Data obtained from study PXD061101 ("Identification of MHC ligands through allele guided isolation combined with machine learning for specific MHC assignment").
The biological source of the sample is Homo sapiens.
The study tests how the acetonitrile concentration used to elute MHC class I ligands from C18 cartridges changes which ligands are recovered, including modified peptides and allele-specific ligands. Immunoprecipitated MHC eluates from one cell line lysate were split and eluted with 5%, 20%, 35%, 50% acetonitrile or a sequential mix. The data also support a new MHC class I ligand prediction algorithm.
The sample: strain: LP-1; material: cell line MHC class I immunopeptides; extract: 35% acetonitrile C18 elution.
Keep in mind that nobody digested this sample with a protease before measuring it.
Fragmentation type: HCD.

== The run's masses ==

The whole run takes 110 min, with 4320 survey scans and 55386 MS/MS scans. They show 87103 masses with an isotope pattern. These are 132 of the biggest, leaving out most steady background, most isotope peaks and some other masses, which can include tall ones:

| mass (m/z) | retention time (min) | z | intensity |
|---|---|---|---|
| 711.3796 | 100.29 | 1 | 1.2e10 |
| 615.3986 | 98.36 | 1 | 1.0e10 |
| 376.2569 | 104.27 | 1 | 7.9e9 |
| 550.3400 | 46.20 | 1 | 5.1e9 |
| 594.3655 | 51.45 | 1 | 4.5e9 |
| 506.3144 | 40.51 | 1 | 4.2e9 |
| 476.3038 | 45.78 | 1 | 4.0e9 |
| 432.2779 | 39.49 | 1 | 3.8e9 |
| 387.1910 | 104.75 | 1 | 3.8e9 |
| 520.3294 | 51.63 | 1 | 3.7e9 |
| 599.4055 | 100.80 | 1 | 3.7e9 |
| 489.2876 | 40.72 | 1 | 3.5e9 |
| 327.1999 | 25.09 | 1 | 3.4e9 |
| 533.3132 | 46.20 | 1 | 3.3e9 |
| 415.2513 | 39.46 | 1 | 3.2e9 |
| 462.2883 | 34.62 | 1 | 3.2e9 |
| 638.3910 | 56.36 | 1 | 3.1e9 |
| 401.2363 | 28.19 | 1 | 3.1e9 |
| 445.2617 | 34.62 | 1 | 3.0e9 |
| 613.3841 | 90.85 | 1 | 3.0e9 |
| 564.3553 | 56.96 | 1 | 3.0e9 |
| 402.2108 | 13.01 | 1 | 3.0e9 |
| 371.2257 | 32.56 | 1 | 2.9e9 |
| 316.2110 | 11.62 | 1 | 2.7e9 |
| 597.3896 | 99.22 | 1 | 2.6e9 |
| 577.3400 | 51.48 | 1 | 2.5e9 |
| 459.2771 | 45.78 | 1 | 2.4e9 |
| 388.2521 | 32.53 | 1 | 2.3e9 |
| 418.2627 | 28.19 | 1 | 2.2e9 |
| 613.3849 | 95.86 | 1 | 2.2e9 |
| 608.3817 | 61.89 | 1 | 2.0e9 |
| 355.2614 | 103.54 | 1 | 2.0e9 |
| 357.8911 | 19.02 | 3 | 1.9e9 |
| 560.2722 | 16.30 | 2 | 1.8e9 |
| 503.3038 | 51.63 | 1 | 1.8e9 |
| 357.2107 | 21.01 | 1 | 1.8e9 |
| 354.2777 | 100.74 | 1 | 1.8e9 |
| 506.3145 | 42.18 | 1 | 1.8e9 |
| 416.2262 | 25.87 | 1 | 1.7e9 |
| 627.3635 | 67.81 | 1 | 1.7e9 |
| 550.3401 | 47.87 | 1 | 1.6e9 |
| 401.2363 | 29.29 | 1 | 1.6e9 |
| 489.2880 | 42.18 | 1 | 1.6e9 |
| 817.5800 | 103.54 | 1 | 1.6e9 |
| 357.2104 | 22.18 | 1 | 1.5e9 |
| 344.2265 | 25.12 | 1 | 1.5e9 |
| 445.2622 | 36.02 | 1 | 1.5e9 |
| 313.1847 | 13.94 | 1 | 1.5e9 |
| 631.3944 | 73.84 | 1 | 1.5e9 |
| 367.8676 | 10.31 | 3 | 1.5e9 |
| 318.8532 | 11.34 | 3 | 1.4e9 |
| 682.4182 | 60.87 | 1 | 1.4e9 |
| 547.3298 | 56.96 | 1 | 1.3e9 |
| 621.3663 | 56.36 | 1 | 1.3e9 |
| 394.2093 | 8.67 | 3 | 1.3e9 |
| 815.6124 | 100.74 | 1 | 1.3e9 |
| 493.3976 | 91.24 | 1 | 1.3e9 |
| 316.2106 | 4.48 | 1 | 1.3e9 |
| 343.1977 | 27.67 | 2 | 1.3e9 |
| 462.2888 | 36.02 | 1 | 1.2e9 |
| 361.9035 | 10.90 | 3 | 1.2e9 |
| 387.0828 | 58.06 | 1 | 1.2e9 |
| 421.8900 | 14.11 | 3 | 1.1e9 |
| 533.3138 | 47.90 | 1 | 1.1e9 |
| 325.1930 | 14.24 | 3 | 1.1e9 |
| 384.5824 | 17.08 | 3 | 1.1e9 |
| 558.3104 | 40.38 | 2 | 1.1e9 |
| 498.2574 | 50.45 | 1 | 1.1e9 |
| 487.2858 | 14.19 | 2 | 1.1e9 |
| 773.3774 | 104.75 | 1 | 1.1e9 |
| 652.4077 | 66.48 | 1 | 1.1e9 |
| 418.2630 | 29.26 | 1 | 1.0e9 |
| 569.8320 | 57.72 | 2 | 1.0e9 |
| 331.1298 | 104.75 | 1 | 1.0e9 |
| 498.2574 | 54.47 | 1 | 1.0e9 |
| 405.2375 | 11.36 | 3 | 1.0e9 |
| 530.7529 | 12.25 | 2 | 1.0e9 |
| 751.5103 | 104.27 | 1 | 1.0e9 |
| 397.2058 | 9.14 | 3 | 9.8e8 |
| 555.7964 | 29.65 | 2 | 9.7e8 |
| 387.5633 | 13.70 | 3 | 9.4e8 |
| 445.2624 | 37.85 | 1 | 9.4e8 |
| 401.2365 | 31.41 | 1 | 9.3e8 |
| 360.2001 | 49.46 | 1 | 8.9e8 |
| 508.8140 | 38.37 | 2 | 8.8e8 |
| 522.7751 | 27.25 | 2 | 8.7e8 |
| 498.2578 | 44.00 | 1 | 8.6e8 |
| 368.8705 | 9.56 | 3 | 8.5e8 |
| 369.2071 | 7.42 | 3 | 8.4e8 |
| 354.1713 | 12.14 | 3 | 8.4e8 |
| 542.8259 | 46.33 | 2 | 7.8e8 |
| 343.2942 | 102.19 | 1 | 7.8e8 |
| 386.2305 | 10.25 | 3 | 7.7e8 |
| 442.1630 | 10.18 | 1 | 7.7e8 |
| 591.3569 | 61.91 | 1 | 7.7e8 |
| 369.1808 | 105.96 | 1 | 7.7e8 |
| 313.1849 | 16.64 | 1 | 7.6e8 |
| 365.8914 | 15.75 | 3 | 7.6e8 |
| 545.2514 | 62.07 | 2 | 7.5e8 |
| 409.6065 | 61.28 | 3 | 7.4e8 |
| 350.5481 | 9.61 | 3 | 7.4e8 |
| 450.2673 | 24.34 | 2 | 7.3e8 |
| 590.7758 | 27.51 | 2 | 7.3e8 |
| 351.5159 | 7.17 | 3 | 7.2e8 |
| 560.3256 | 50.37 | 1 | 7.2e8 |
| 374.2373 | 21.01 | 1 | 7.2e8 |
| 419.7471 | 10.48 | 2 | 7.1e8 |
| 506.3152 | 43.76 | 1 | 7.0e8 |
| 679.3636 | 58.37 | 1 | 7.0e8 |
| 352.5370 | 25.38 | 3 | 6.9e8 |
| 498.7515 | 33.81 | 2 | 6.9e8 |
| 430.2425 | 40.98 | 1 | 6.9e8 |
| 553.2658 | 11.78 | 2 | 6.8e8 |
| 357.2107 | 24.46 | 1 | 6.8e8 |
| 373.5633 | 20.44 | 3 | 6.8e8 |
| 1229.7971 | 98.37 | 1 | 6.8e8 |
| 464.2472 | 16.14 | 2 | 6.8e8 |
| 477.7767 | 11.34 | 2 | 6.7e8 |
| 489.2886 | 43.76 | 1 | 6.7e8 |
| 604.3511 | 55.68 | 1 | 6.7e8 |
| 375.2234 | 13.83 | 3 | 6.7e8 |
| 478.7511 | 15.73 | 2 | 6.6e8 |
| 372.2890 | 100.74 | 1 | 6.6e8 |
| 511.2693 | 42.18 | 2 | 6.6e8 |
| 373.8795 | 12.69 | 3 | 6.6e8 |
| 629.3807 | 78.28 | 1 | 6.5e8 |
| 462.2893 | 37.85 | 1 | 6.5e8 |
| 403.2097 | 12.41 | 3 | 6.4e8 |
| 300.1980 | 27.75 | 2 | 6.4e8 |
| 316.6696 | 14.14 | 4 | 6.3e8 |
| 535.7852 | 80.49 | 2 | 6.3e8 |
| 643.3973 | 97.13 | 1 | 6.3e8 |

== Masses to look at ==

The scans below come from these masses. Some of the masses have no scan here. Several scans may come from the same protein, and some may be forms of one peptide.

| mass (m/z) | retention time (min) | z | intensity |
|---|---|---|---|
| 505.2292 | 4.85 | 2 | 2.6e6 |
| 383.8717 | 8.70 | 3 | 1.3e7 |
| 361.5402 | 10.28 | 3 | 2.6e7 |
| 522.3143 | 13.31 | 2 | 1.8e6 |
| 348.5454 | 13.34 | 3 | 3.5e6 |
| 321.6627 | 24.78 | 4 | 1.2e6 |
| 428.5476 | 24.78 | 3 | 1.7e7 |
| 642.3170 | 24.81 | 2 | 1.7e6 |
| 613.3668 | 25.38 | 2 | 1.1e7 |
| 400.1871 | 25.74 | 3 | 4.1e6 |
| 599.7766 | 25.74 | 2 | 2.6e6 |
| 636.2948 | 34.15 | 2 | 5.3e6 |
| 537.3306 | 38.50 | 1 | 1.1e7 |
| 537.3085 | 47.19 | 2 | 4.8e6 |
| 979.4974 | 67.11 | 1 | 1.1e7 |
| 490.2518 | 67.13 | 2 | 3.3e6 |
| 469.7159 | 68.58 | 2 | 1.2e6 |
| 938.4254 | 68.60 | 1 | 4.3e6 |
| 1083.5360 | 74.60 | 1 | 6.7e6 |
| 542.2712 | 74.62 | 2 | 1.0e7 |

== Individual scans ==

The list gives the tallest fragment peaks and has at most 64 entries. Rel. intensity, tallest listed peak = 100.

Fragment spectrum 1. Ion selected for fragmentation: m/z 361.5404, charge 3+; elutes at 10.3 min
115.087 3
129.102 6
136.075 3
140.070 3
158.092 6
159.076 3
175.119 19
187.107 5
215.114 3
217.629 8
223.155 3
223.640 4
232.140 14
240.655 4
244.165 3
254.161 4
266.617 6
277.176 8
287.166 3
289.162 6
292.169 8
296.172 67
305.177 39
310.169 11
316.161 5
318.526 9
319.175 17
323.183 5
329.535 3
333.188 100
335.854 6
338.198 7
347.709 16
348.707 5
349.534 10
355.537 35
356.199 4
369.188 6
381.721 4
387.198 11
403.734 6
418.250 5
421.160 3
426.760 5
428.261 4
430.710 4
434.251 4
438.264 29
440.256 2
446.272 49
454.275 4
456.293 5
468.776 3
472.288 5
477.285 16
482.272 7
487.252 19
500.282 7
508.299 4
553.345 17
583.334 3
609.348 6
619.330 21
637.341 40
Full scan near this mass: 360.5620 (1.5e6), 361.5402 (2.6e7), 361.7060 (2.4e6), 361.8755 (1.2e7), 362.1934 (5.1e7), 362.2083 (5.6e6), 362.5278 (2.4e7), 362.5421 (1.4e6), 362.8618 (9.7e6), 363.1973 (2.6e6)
Ranking: {"ETRLHITGR": "almost certain"}
Source protein: NEDD8 ultimate buster 1 (NUB1, Q9Y5A7)
Fragment ions:
* 158.092 = y1-NH3+
* 159.076 = TG internal
* 175.119 = y1+
* 215.114 = y2-NH3+
* 223.640 = y4++
* 232.140 = y2+
* 292.169 = y5++
* 310.169 = b5-H2O++
* 316.161 = y3-NH3+
* 318.526 = y8+++
* 319.175 = b5++
* 333.188 = y3+
* 348.707 = y6++
* 355.537 = p-H2O+++
* 369.188 = b3-H2O+
* 387.198 = b3+
* 418.250 = y7-NH3++
* 426.760 = y7++
* 428.261 = y4-H2O+
* 446.272 = y4+
* 468.776 = y8-NH3++
* 472.288 = a4+
* 477.285 = y8++
* 482.272 = b4-H2O+
* 500.282 = b4+
* 508.299 = TRLH internal
* 583.334 = y5+
* 609.348 = a5+
* 619.330 = b5-H2O+
* 637.341 = b5+

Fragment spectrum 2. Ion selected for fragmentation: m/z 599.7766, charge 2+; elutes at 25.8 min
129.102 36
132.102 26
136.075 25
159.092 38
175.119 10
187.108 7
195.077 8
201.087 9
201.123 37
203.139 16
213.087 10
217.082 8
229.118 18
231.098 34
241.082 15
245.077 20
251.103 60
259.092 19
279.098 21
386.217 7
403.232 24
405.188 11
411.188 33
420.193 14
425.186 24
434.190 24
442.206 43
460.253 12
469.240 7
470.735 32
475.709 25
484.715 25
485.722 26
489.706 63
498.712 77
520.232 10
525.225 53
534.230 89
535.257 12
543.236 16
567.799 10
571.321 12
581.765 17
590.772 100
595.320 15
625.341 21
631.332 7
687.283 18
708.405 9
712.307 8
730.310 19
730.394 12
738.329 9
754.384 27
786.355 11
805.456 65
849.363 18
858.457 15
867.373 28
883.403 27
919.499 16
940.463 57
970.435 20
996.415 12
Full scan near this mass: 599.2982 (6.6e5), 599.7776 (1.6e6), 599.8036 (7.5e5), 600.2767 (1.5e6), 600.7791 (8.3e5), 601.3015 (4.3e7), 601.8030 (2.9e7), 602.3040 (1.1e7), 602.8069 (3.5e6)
Ranking: {"EEWERHEAL": "almost certain"}
Source protein: G patch domain-containing protein 3 (GPATCH3, Q96I76)
Fragment ions:
* 132.102 = y1+
* 159.092 = imm(W)
* 201.087 = EA internal
* 203.139 = y2+
* 231.098 = a2+
* 241.082 = b2-H2O+
* 259.092 = b2+
* 425.186 = b6-H2O++
* 434.190 = b6++
* 469.240 = y4+
* 470.735 = y7++
* 489.706 = b7-H2O++
* 498.712 = b7++
* 525.225 = b8-H2O++
* 534.230 = b8++
* 535.257 = y8++
* 590.772 = p-H2O++
* 625.341 = y5+
* 712.307 = b5-H2O+
* 730.310 = b5+
* 754.384 = y6+
* 849.363 = b6-H2O+
* 867.373 = b6+
* 940.463 = y7+
* 996.415 = b7+

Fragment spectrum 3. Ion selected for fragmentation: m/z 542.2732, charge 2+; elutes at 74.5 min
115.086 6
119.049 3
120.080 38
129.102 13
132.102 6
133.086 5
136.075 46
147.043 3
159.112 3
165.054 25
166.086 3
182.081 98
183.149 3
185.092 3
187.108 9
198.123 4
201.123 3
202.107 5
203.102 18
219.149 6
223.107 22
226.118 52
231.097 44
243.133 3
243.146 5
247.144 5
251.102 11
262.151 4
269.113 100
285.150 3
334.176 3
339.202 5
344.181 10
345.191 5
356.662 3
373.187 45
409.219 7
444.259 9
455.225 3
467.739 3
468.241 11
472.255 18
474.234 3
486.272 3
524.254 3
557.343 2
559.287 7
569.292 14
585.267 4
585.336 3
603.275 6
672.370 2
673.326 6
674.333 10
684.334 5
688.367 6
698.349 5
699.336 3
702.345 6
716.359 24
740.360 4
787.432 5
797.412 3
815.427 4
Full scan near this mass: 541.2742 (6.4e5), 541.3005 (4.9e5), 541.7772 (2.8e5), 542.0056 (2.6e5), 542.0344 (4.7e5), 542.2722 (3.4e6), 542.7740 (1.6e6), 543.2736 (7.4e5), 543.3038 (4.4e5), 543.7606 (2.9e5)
Ranking: {"TELPQFVSY": "almost certain"}
Source protein: Tubulin--tyrosine ligase-like protein 12 (TTLL12, Q14166)
Fragment ions:
* 120.080 = imm(F)
* 136.075 = imm(Y)
* 159.112 = VS-CO internal
* 182.081 = y1+
* 187.108 = VS internal
* 198.123 = PQ-CO internal
* 203.102 = a2+
* 219.149 = FV-CO internal
* 226.118 = PQ internal
* 231.097 = b2+
* 243.133 = EL internal
* 247.144 = FV internal
* 251.102 = y2-H2O+
* 269.113 = y2+
* 334.176 = FVS internal
* 339.202 = LPQ internal
* 344.181 = b3+
* 373.187 = PQF internal
* 468.241 = ELPQ internal
* 472.255 = PQFV internal
* 486.272 = LPQF internal
* 559.287 = PQFVS internal
* 569.292 = b5+
* 688.367 = a6+
* 698.349 = b6-H2O+
* 699.336 = b6-NH3+
* 716.359 = b6+
* 740.360 = y6+
* 787.432 = a7+
* 797.412 = b7-H2O+
* 815.427 = b7+

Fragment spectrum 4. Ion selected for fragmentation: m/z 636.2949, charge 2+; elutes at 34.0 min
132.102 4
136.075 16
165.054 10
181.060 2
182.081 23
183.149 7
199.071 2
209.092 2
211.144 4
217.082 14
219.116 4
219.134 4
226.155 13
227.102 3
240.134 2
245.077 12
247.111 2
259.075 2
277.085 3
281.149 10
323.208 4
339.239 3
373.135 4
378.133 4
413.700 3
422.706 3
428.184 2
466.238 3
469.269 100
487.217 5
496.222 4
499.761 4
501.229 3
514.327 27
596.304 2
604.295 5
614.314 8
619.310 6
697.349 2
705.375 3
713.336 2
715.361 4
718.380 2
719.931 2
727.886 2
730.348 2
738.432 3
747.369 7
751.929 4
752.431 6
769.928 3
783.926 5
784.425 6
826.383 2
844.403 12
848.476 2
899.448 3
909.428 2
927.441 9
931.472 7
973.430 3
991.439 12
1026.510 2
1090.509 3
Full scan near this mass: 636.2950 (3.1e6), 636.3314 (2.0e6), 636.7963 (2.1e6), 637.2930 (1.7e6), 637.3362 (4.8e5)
Ranking: {"DEQKITEM[Oxidation]VY": "almost certain"}
Source protein: Lipopolysaccharide-responsive and beige-like anchor protein (LRBA, P50851)
Fragment ions:
* 136.075 = imm(Y)
* 182.081 = y1+
* 217.082 = a2+
* 245.077 = b2+
* 281.149 = y2+
* 373.135 = b3+
* 378.133 = TEM[Oxidation] internal
* 413.700 = b7-H2O++
* 422.706 = b7++
* 428.184 = y3+
* 487.217 = b8-H2O++
* 496.222 = b8++
* 501.229 = b4+
* 596.304 = b5-H2O+
* 604.295 = p-CH4SO++
* 614.314 = b5+
* 697.349 = b6-H2O+
* 715.361 = b6+
* 844.403 = b7+
* 899.448 = y7+
* 927.441 = b8-CH4SO+
* 973.430 = b8-H2O+
* 991.439 = b8+
* 1026.510 = b9-CH4SO+
* 1090.509 = b9+

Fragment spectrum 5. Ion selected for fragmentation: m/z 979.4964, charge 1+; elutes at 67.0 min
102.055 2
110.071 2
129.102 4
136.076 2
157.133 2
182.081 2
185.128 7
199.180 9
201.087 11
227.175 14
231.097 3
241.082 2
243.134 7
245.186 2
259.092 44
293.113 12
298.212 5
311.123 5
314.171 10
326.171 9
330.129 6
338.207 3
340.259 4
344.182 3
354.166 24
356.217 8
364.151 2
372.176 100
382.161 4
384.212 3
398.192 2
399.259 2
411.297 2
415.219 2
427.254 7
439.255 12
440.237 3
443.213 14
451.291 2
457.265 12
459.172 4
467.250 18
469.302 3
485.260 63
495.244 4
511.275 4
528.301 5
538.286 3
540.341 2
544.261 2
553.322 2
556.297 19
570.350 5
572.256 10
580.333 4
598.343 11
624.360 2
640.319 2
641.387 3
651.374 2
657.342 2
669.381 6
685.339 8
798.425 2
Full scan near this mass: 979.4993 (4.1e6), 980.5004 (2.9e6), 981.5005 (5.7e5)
Ranking: {"EEIIIAEY": "almost certain"}
Source protein: NEDD8 ultimate buster 1 (NUB1, Q9Y5A7)
Fragment ions:
* 102.055 = a1+
* 136.076 = imm(Y)
* 157.133 = IA-CO internal
* 182.081 = y1+
* 185.128 = IA internal
* 199.180 = II-CO internal
* 201.087 = AE internal
* 227.175 = II internal
* 231.097 = a2+
* 243.134 = EI internal
* 259.092 = b2+
* 293.113 = y2-H2O+
* 298.212 = IIA internal
* 311.123 = y2+
* 314.171 = IAE internal
* 338.207 = EII-H2O internal
* 340.259 = III internal
* 344.182 = a3+
* 356.217 = EII internal
* 364.151 = y3-H2O+
* 372.176 = b3+
* 382.161 = y3+
* 411.297 = IIIA internal
* 427.254 = IIAE internal
* 457.265 = a4+
* 467.250 = b4-H2O+
* 469.302 = EIII internal
* 485.260 = b4+
* 495.244 = y4+
* 570.350 = a5+
* 580.333 = b5-H2O+
* 598.343 = b5+
* 641.387 = a6+
* 651.374 = b6-H2O+
* 669.381 = b6+
* 798.425 = b7+

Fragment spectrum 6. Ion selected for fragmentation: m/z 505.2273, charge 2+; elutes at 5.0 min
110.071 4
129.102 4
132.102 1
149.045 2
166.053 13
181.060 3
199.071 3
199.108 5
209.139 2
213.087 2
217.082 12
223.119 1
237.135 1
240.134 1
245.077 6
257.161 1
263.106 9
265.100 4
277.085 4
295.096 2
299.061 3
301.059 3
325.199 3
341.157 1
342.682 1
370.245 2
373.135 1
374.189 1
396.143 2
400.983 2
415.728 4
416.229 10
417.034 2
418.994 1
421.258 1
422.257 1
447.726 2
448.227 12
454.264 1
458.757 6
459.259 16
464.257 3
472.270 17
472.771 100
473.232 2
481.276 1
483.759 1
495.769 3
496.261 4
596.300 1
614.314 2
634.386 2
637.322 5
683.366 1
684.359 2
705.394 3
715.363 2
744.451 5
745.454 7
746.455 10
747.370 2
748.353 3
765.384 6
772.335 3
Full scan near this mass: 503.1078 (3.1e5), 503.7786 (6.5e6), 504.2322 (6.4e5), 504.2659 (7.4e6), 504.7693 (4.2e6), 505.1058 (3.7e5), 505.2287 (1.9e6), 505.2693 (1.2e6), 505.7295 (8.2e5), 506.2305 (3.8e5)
Against scan 4, the neutral mass is about 262.14 Da lighter. Recurring here: that scan's b2+, b3+, b5+ and b6+. Moved by the same mass: that scan's y3+ to 166.053 (y1+ here), y7+ to 637.322 (y5+ here).
Ranking: {"DEQKITEM[Oxidation]": "almost certain"}
Source protein: Lipopolysaccharide-responsive and beige-like anchor protein (LRBA, P50851)
Fragment ions:
* 166.053 = y1+
* 217.082 = a2+
* 245.077 = b2+
* 277.085 = y2-H2O+
* 295.096 = y2+
* 373.135 = b3+
* 374.189 = y6-H2O++
* 396.143 = y3+
* 473.232 = p-CH4SO++
* 596.300 = b5-H2O+
* 614.314 = b5+
* 637.322 = y5+
* 715.363 = b6+
* 747.370 = y6-H2O+
* 748.353 = y6-NH3+
* 765.384 = y6+

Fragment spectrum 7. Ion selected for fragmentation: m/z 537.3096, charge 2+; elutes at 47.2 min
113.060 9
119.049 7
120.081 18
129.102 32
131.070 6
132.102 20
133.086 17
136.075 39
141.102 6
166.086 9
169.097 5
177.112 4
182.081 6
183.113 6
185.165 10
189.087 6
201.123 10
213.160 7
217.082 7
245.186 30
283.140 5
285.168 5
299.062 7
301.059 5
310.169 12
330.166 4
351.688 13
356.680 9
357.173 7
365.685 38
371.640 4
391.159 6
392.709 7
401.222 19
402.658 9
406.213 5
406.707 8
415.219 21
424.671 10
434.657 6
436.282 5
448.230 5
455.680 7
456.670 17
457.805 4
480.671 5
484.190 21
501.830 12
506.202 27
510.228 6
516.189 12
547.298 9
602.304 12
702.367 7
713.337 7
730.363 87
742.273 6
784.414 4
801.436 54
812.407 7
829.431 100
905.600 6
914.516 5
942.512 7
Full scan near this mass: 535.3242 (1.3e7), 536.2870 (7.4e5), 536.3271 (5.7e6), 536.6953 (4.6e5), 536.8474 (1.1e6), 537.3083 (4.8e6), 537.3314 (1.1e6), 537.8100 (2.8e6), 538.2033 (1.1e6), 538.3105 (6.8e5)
Ranking: {"QRYPGQVIL": "almost certain"}
Source protein: Junction-mediating and -regulatory protein (JMY, Q8N9B5)
Fragment ions:
* 132.102 = y1+
* 136.075 = imm(Y)
* 185.165 = VI-CO internal
* 213.160 = VI internal
* 245.186 = y2+
* 283.140 = PGQ internal
* 285.168 = b2+
* 356.680 = b6-H2O++
* 357.173 = b6-NH3++
* 365.685 = b6++
* 406.213 = b7-H2O++
* 406.707 = b7-NH3++
* 415.219 = b7++
* 448.230 = b3+
* 602.304 = b5+
* 702.367 = a6+
* 713.337 = b6-NH3+
* 730.363 = b6+
* 801.436 = a7+
* 812.407 = b7-NH3+
* 829.431 = b7+
* 914.516 = a8+
* 942.512 = b8+

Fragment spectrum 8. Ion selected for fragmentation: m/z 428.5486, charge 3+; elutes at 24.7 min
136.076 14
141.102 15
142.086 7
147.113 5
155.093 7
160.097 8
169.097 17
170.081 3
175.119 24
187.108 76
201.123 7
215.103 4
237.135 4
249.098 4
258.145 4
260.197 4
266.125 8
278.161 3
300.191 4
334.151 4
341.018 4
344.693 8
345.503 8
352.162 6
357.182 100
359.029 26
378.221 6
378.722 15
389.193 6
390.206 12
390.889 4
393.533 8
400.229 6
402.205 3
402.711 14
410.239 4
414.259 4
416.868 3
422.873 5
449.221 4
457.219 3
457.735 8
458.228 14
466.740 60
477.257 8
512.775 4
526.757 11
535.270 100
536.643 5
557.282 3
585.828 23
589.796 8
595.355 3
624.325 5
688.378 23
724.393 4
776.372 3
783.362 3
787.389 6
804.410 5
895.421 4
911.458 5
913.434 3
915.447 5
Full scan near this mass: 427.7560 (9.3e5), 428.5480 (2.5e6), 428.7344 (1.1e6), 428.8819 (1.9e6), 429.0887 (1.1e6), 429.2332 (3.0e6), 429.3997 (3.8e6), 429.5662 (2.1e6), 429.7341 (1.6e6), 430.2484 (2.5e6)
Ranking: {"DVHQYFYRR": "almost certain"}
Source protein: Deubiquitinating protein VCPIP1 (VCPIP1, Q96JH7)
Fragment ions:
* 136.076 = imm(Y)
* 175.119 = y1+
* 187.108 = a2+
* 215.103 = b2+
* 237.135 = VH internal
* 266.125 = HQ internal
* 334.151 = b3-H2O+
* 352.162 = b3+
* 357.182 = y7+++
* 390.206 = y8+++
* 402.711 = y5++
* 422.873 = p-NH3+++
* 458.228 = y6-NH3++
* 466.740 = y6++
* 477.257 = y3-NH3+
* 526.757 = y7-NH3++
* 535.270 = y7++
* 624.325 = y4-NH3+
* 787.389 = y5-NH3+
* 804.410 = y5+
* 915.447 = y6-NH3+

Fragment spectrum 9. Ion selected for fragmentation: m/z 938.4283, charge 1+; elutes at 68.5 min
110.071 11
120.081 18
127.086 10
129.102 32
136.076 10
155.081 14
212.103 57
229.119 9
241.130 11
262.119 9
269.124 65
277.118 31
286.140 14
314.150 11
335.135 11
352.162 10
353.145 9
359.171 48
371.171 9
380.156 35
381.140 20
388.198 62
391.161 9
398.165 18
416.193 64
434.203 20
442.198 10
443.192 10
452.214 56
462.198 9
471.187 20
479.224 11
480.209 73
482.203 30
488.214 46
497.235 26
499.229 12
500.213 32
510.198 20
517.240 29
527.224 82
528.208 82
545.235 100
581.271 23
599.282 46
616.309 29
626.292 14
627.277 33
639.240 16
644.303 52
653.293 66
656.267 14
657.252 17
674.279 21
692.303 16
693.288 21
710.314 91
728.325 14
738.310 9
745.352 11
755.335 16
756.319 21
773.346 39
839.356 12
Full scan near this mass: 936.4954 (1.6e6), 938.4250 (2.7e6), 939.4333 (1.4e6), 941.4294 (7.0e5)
Ranking: {"VEGPNFEF": "almost certain"}
Source protein: NADH dehydrogenase [ubiquinone] iron-sulfur protein 8, mitochondrial (NDUFS8, O00217)
Fragment ions:
* 120.081 = imm(F)
* 229.119 = b2+
* 269.124 = GPN internal
* 277.118 = y2-H2O+
* 286.140 = b3+
* 359.171 = PNF internal
* 391.161 = NFE internal
* 398.165 = EGPN internal
* 416.193 = GPNF internal
* 442.198 = y3+
* 479.224 = b5-H2O+
* 480.209 = b5-NH3+
* 488.214 = PNFE internal
* 497.235 = b5+
* 616.309 = a6+
* 626.292 = b6-H2O+
* 627.277 = b6-NH3+
* 644.303 = b6+
* 653.293 = y5+
* 692.303 = y6-H2O+
* 693.288 = y6-NH3+
* 710.314 = y6+
* 745.352 = a7+
* 755.335 = b7-H2O+
* 756.319 = b7-NH3+
* 773.346 = b7+
* 839.356 = y7+

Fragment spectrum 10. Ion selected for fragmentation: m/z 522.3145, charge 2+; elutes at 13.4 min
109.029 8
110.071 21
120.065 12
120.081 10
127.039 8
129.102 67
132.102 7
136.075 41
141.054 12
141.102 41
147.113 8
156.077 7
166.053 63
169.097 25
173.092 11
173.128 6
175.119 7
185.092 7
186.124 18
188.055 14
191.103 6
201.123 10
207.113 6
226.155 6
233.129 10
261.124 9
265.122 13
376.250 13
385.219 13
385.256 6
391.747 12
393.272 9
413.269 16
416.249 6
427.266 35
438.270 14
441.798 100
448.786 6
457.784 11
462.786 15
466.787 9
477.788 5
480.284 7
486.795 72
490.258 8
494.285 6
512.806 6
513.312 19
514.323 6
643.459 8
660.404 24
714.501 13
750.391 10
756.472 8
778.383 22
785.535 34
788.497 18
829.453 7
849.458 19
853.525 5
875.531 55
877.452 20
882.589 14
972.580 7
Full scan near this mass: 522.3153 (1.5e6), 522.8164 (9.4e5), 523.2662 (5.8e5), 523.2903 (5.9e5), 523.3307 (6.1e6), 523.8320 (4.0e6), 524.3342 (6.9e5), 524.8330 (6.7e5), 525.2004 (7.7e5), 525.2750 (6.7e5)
Ranking: {"APSKSRLLAT": "almost certain"}
Source protein: Complement C4-A (C4A, P0C0L4) (or a close relative)
Fragment ions:
* 120.065 = y1+
* 141.102 = a2+
* 169.097 = b2+
* 173.092 = y2-H2O+
* 191.103 = y2+
* 427.266 = b8++
* 438.270 = y8++
* 462.786 = b9++
* 477.788 = y9-H2O++
* 486.795 = y9++
* 513.312 = p-H2O++
* 660.404 = y6+
* 788.497 = y7+
* 853.525 = b8+
* 875.531 = y8+
* 972.580 = y9+

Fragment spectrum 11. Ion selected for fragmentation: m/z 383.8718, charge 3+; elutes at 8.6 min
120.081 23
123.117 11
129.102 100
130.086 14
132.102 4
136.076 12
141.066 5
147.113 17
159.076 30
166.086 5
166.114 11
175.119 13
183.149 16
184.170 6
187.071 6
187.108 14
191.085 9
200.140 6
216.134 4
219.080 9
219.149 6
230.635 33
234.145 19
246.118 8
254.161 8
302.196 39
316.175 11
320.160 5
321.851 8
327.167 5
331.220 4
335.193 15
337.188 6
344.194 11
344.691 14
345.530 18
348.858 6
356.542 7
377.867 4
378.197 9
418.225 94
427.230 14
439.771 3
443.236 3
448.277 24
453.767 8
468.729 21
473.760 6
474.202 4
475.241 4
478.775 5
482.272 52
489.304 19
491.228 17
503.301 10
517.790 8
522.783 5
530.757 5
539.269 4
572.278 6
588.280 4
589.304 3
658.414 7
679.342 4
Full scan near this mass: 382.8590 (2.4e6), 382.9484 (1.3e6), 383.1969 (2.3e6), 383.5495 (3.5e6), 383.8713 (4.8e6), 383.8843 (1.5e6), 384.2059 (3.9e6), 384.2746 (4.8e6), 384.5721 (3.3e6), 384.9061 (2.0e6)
Ranking: {"DAKFVEERR": "almost certain"}
Source protein: Sorting nexin-29 (SNX29, Q8TEQ0)
Fragment ions:
* 120.081 = imm(F)
* 159.076 = a2+
* 166.114 = y2++
* 175.119 = y1+
* 187.071 = b2+
* 230.635 = y3++
* 321.851 = y7+++
* 331.220 = y2+
* 344.691 = y5++
* 345.530 = y8+++
* 377.867 = p-H2O+++
* 378.197 = p-NH3+++
* 418.225 = y6++
* 443.236 = y3-NH3+
* 473.760 = y7-NH3++
* 482.272 = y7++
* 517.790 = y8++
* 572.278 = y4-NH3+
* 589.304 = y4+

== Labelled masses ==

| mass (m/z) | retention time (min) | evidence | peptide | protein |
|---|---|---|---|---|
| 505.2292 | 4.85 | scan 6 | DEQKITEM[Oxidation] | LRBA |
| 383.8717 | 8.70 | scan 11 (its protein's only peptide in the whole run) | DAKFVEERR | SNX29 (rests on one peptide) |
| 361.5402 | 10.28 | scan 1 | ETRLHITGR | NUB1 |
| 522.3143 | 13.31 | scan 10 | APSKSRLLAT | C4A (or a close relative) |
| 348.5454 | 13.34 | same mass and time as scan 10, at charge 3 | APSKSRLLAT | C4A (or a close relative) |
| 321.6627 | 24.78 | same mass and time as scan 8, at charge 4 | DVHQYFYRR | VCPIP1 |
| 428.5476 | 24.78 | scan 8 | DVHQYFYRR | VCPIP1 |
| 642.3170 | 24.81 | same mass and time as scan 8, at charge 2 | DVHQYFYRR | VCPIP1 |
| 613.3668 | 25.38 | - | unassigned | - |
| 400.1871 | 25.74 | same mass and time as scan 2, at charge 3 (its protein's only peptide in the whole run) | EEWERHEAL | GPATCH3 (rests on one peptide) |
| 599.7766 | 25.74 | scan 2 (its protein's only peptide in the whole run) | EEWERHEAL | GPATCH3 (rests on one peptide) |
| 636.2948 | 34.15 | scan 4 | DEQKITEM[Oxidation]VY | LRBA |
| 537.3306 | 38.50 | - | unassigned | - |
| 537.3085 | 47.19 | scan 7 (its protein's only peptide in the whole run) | QRYPGQVIL | JMY (rests on one peptide) |
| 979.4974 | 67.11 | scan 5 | EEIIIAEY | NUB1 |
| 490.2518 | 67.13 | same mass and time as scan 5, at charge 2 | EEIIIAEY | NUB1 |
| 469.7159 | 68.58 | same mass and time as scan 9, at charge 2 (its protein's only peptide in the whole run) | VEGPNFEF | NDUFS8 (rests on one peptide) |
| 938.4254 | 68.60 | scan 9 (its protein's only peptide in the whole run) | VEGPNFEF | NDUFS8 (rests on one peptide) |
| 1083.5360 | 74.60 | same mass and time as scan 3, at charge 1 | TELPQFVSY | TTLL12 |
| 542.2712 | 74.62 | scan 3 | TELPQFVSY | TTLL12 |

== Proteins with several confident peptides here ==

- Scans 1 and 5: 2 peptides of NEDD8 ultimate buster 1 (NUB1, Q9Y5A7). These scans cover residues 102-110 and 594-601 of its 615 residues.
- Scans 4 and 6: 2 peptides of Lipopolysaccharide-responsive and beige-like anchor protein (LRBA, P50851). These scans cover residues 882-891 of its 2863 residues.